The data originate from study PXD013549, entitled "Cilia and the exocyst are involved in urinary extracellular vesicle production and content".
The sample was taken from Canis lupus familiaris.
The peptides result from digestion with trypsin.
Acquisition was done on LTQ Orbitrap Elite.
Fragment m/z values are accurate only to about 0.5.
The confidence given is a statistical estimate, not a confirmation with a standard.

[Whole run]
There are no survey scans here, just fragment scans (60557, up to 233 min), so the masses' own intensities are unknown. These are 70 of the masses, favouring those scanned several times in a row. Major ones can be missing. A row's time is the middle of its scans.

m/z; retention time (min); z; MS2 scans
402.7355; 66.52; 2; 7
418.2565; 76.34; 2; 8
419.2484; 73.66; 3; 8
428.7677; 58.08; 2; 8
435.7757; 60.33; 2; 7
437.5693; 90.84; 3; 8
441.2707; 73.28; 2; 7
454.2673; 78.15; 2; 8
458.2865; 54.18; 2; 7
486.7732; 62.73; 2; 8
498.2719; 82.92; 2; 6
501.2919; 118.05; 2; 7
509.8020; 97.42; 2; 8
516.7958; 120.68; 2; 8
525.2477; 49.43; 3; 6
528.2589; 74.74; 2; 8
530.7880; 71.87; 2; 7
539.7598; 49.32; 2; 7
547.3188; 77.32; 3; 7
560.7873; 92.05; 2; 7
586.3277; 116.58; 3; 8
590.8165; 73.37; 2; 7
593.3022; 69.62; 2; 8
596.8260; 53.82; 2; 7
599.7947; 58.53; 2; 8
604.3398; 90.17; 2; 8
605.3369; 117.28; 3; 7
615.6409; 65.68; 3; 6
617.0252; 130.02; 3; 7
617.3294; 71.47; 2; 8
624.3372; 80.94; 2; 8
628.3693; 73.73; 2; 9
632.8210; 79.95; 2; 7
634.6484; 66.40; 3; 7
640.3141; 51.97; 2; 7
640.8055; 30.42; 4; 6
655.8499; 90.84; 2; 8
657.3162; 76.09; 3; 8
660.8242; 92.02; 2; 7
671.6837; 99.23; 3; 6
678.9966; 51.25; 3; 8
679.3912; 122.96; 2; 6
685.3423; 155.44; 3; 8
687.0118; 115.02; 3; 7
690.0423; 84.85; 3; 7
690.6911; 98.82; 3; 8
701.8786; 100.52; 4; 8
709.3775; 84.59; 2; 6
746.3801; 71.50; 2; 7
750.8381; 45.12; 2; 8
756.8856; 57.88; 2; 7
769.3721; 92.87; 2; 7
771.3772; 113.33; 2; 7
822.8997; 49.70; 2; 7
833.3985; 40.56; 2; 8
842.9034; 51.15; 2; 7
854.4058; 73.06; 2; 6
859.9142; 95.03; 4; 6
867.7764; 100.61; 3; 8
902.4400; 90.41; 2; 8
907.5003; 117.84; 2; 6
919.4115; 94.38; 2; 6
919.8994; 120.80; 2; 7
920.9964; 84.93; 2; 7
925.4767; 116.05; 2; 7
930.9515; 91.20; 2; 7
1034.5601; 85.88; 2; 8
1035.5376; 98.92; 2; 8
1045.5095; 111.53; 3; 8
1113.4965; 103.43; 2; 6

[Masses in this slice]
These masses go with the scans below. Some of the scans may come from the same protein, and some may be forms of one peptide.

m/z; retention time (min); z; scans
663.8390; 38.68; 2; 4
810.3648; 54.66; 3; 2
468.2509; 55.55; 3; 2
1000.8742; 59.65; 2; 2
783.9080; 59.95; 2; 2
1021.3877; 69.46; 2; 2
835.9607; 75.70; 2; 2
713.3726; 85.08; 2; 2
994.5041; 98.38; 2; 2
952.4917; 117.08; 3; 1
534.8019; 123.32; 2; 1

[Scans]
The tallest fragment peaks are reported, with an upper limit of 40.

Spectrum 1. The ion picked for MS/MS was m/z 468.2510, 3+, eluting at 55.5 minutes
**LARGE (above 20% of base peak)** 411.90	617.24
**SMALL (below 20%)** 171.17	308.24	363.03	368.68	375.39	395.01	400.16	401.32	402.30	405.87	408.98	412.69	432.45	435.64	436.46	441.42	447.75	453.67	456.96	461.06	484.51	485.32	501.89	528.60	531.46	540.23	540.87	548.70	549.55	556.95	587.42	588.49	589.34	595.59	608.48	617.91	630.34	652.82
Possible sequences:
- VAHQAGDHWLIR [confident, 99%]
Peak assignments: 171.17 -> b2; 308.24 -> b3; 408.98 -> b8++; 411.90 -> y10+++; 435.64 -> y11+++; 501.89 -> b9++; 548.70 -> y9++; 587.42 -> y4; 617.24 -> y10++; 652.82 -> y11++

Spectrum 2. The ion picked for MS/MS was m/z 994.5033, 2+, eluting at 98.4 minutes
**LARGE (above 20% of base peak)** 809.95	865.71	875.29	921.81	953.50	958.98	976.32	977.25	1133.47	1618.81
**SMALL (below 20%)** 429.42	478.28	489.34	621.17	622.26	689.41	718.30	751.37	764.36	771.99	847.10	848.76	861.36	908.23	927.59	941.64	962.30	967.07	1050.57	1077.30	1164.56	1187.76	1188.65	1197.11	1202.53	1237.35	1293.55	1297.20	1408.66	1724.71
Possible sequences:
- [Carbamidomethyl]-QAIPLDENEGIYVQDVK [likely, 70%]
Peak assignments: 489.34 -> y4; 751.37 -> y6; 809.95 -> y14++; 1050.57 -> y9; 1164.56 -> y10; 1293.55 -> y11; 1408.66 -> y12; 1618.81 -> y14; 1724.71 -> b15-H2O

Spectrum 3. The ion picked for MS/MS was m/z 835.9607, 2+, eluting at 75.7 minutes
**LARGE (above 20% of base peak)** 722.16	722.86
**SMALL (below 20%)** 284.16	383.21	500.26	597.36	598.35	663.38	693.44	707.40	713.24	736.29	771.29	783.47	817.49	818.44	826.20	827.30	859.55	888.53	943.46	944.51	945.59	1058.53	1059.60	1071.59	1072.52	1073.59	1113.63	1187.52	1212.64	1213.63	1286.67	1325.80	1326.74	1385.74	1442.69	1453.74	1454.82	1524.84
Possible sequences:
- AEALRIEGEGSVLQAK [confident, 99%]
Peak assignments: 500.26 -> y10-H2O++; 663.38 -> b13++; 783.47 -> b7; 888.53 -> y9; 1212.64 -> b12; 1213.63 -> b12 isotope; 1286.67 -> y12; 1325.80 -> b13; 1326.74 -> b13 isotope; 1524.84 -> b15

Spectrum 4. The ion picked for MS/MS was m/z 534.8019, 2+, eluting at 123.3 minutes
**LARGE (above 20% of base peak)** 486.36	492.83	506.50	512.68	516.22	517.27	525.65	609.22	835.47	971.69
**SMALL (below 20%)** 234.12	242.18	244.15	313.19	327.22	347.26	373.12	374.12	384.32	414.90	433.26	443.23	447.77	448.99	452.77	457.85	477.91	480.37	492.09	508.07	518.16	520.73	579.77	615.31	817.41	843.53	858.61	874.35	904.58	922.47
Possible sequences:
- PPGVEELLSK [confident, 99%]
Peak assignments: 234.12 -> y2 or b3-H2O; 347.26 -> y3; 443.23 -> y4-NH3; 480.37 -> b5; 486.36 -> y9++; 525.65 -> parent-H2O++; 609.22 -> b6; 817.41 -> y7; 835.47 -> b8; 874.35 -> y8; 922.47 -> b9

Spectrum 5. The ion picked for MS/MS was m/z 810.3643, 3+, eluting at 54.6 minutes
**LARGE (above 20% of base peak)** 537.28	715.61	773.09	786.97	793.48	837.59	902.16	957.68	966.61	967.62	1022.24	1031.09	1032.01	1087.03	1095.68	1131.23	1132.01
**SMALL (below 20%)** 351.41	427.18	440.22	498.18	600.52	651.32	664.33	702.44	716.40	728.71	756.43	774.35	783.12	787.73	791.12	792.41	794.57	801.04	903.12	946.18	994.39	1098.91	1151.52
Possible sequences:
- APAEEEEEDGAAAAAAEDRSPQSK [confident, 99%]
Peak assignments: 498.18 -> b5; 600.52 -> b12++; 651.32 -> y13++; 702.44 -> y6; 715.61 -> y15++; 756.43 -> b7; 773.09 -> y16++; 786.97 -> y23+++; 837.59 -> y17++; 902.16 -> y18++; 966.61 -> y19++; 1031.09 -> y20++; 1095.68 -> y21++; 1098.91 -> b22++; 1131.23 -> y22++

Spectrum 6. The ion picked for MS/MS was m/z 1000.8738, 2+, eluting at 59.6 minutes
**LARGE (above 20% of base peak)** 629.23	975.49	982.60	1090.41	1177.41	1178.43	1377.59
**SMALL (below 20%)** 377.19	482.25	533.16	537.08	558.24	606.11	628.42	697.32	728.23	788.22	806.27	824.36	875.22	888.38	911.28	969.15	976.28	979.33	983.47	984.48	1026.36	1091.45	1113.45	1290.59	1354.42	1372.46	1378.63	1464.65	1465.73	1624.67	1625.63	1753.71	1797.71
Possible sequences:
- SC[Carbamidomethyl]EC[Carbamidomethyl]SSLSDSC[Carbamidomethyl]VM[Oxidation]YDGK [confident, 99%]
Peak assignments: 377.19 -> b3; 482.25 -> y4; 537.08 -> b4; 606.11 -> b5-H2O; 629.23 -> y5; 728.23 -> y6; 806.27 -> b7-H2O; 824.36 -> b7; 888.38 -> y7; 911.28 -> b8; 975.49 -> y8; 1026.36 -> b9; 1090.41 -> y9; 1091.45 -> y9 isotope; 1113.45 -> b10; 1177.41 -> y10; 1178.43 -> y10 isotope; 1290.59 -> y11; 1354.42 -> b12-H2O; 1372.46 -> b12; 1377.59 -> y12; 1378.63 -> y12 isotope; 1464.65 -> y13; 1465.73 -> y13 isotope; 1624.67 -> y14; 1625.63 -> y14 isotope; 1753.71 -> y15; 1797.71 -> b15

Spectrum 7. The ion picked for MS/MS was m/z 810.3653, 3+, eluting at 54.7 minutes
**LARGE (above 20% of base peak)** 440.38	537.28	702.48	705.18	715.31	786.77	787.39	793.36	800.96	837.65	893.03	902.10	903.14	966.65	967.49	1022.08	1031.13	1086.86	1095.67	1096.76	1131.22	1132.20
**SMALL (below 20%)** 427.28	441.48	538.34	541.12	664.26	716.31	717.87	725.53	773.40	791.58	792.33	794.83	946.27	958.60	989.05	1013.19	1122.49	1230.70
Same precursor as scan 5 and at about the same time. The peaks in common include that scan's y15++, y17++, y18++, y19++, y20++, y21++, y22++ and y23+++.
Possible sequences:
- APAEEEEEDGAAAAAAEDRSPQSK [probable, 90%]
Peak assignments: 702.48 -> y6; 715.31 -> y15++; 786.77 -> y23+++; 837.65 -> y17++; 893.03 -> y18-H2O++; 902.10 -> y18++; 946.27 -> y8; 966.65 -> y19++; 1022.08 -> y20-H2O++; 1031.13 -> y20++; 1095.67 -> y21++; 1131.22 -> y22++; 1230.70 -> y12

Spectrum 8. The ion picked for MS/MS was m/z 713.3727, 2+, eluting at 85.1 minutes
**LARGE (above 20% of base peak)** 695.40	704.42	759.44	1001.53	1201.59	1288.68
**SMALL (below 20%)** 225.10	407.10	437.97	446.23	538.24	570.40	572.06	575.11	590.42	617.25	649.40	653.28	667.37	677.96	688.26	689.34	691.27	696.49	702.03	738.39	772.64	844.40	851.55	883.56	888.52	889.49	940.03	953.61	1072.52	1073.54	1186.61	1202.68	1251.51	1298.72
Possible sequences:
- HSEALEALETGIR [confident, 99%]
Peak assignments: 225.10 -> b2; 407.10 -> b4-H2O; 446.23 -> y4; 538.24 -> b5; 649.40 -> b6-H2O; 667.37 -> b6; 688.26 -> y6; 704.42 -> parent-H2O++; 738.39 -> b7; 759.44 -> y7; 851.55 -> b8; 888.52 -> y8; 889.49 -> y8 isotope; 1001.53 -> y9; 1072.52 -> y10; 1073.54 -> y10 isotope; 1201.59 -> y11; 1202.68 -> y11 isotope; 1251.51 -> b12; 1288.68 -> y12

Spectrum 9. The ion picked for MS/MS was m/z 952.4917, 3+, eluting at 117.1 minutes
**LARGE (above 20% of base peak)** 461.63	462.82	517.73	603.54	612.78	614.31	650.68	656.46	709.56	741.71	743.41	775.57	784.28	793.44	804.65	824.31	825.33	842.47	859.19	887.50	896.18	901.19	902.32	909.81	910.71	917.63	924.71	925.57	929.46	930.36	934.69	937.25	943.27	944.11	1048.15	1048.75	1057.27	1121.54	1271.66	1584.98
Possible sequences:
- DRAIFPQN[Deamidated]GLVVSSVDVQSVEPVDQR [probable, 85%]
Peak assignments: 603.54 -> b5; 614.31 -> y5; 656.46 -> b12++; 743.41 -> y6; 824.31 -> y7-H2O; 825.33 -> y7-NH3; 842.47 -> y7; 929.46 -> y8; 943.27 -> b8; 944.11 -> b8 isotope; 1048.15 -> b20-H2O++; 1057.27 -> b20++; 1121.54 -> b21++; 1271.66 -> y11; 1584.98 -> b15

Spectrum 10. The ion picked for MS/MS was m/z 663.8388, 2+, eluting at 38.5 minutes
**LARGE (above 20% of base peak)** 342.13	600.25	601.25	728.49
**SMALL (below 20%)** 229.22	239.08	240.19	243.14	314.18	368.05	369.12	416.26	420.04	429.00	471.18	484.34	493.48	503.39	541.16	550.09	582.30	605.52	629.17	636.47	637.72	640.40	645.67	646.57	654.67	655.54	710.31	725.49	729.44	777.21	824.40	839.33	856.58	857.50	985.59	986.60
Possible sequences:
- [Acetyl]-GEIEQKPSPGSR [confident, 99%]
Peak assignments: 229.22 -> b2; 314.18 -> a3; 342.13 -> b3; 416.26 -> y4; 420.04 -> y8-H2O++; 429.00 -> y8++; 471.18 -> b4; 493.48 -> y9++; 503.39 -> y5; 550.09 -> y10++; 600.25 -> y6; 601.25 -> y6 isotope; 654.67 -> parent-H2O++; 728.49 -> y7; 729.44 -> y7 isotope; 824.40 -> b7; 856.58 -> y8; 857.50 -> y8 isotope; 985.59 -> y9; 986.60 -> y9 isotope

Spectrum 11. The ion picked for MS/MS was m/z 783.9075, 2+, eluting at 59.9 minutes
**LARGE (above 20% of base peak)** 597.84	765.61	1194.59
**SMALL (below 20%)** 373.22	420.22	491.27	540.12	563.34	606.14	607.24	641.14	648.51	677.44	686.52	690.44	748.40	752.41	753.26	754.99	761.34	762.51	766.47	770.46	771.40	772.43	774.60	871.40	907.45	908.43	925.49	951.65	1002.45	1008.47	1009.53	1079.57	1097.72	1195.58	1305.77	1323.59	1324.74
Possible sequences:
- SLATPPTEPNSEVPK [probable, 90%]
Peak assignments: 373.22 -> b4; 597.84 -> y11++; 648.51 -> y12++; 752.41 -> y7-H2O; 770.46 -> y7; 774.60 -> parent-H2O++; 1008.47 -> b10; 1009.53 -> b10 isotope; 1079.57 -> y10-H2O; 1194.59 -> y11; 1195.58 -> y11 isotope; 1305.77 -> b13-H2O; 1323.59 -> b13; 1324.74 -> b13 isotope

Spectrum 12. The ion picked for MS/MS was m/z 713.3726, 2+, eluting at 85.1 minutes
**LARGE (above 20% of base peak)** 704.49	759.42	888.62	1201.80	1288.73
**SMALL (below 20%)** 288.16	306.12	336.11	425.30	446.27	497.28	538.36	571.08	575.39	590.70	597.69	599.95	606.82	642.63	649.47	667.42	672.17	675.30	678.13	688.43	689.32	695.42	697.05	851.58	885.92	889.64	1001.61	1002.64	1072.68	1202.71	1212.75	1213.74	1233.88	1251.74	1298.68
The same precursor as scan 8 and at about the same time. The peaks in common include scan 8's y4, y6, y7, y8, y9, y10, y11 and y12.
Possible sequences:
- HSEALEALETGIR [confident, 99%]
Peak assignments: 288.16 -> y2; 336.11 -> b3-H2O; 425.30 -> b4; 446.27 -> y4; 538.36 -> b5; 575.39 -> y5; 649.47 -> b6-H2O; 667.42 -> b6; 688.43 -> y6; 704.49 -> parent-H2O++; 759.42 -> y7; 851.58 -> b8; 888.62 -> y8; 889.64 -> y8 isotope; 1001.61 -> y9; 1002.64 -> y9 isotope; 1072.68 -> y10; 1201.80 -> y11; 1202.71 -> y11 isotope; 1251.74 -> b12; 1288.73 -> y12

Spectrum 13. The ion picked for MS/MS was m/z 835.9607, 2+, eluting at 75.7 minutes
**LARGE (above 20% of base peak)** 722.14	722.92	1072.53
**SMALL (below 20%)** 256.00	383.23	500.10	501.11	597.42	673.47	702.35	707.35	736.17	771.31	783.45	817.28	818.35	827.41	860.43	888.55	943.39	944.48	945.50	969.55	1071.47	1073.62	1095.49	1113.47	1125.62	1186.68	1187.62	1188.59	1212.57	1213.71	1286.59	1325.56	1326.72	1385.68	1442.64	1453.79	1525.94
The same precursor as scan 3 and at about the same time. The peaks in common include that scan's b7, b12, b13, y9 and y12.
Possible sequences:
- AEALRIEGEGSVLQAK [confident, 99%]
Peak assignments: 702.35 -> y7; 736.17 -> y14++; 783.45 -> b7; 888.55 -> y9; 969.55 -> b9; 1095.49 -> b11-H2O; 1212.57 -> b12; 1213.71 -> b12 isotope; 1286.59 -> y12; 1325.56 -> b13; 1326.72 -> b13 isotope

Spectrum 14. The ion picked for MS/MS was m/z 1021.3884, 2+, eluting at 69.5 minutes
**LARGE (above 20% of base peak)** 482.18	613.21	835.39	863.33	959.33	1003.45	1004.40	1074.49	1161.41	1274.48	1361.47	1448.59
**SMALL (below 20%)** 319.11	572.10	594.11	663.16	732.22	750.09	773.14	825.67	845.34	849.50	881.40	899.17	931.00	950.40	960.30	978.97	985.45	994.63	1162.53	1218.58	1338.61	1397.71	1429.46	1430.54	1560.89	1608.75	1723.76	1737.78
Possible sequences:
- [Carbamidomethyl]-SC[Carbamidomethyl]EC[Carbamidomethyl]SSLSDSC[Carbamidomethyl]VMYDGK [likely, 75%]
- SC[Carbamidomethyl]E[Carbamidomethyl]C[Carbamidomethyl]SSLSDSC[Carbamidomethyl]VMYDGK [unlikely, 5%]
Peak assignments (best match): 319.11 -> y3; 482.18 -> y4; 594.11 -> b4; 613.21 -> y5; 663.16 -> b5-H2O; 750.09 -> b6-H2O; 863.33 -> b7-H2O; 881.40 -> b7; 950.40 -> b8-H2O; 959.33 -> y8; 960.30 -> y8 isotope; 1074.49 -> y9; 1161.41 -> y10; 1162.53 -> y10 isotope; 1274.48 -> y11; 1361.47 -> y12; 1429.46 -> b12; 1448.59 -> y13; 1608.75 -> y14; 1737.78 -> y15

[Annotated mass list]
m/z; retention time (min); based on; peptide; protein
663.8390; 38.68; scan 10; [Acetyl]-GEIEQKPSPGSR; FERM, ARHGEF and pleckstrin domain-containing protein 1 (A0A8C0T1V9)
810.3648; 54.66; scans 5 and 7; APAEEEEEDGAAAAAAEDRSPQSK; FERM, ARHGEF and pleckstrin domain-containing protein 1 (A0A8C0T1V9)
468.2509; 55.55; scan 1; VAHQAGDHWLIR; MVP
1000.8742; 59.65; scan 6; SC[Carbamidomethyl]EC[Carbamidomethyl]SSLSDSC[Carbamidomethyl]VM[Oxidation]YDGK; TSPAN8
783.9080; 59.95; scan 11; SLATPPTEPNSEVPK; FERM, ARHGEF and pleckstrin domain-containing protein 1 (A0A8C0T1V9)
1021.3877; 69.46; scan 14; [Carbamidomethyl]-SC[Carbamidomethyl]EC[Carbamidomethyl]SSLSDSC[Carbamidomethyl]VMYDGK (site uncertain); TSPAN8
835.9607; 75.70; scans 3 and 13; AEALRIEGEGSVLQAK; MVP
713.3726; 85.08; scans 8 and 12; HSEALEALETGIR; FERM, ARHGEF and pleckstrin domain-containing protein 1 (A0A8C0T1V9)
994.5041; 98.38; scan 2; [Carbamidomethyl]-QAIPLDENEGIYVQDVK (uncertain); MVP, if the peptide is right
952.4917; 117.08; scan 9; DRAIFPQN[Deamidated]GLVVSSVDVQSVEPVDQR; MVP
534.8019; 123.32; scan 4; PPGVEELLSK; MVP

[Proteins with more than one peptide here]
- Scans 1, 3, 4, 9 and 13: 4 peptides of Major vault protein (MVP, A0A8C0SNT7). These scans cover residues 349-360, 420-429, 624-649 and 730-745 of its 890 residues. Scan 2 may belong here too.
- Scans 5, 7, 8, 10, 11 and 12: 4 peptides of FERM, ARHGEF and pleckstrin domain-containing protein 1 (A0A8C0T1V9). These scans cover residues 2-13, 360-374, 427-450 and 632-644 of its 1033 residues.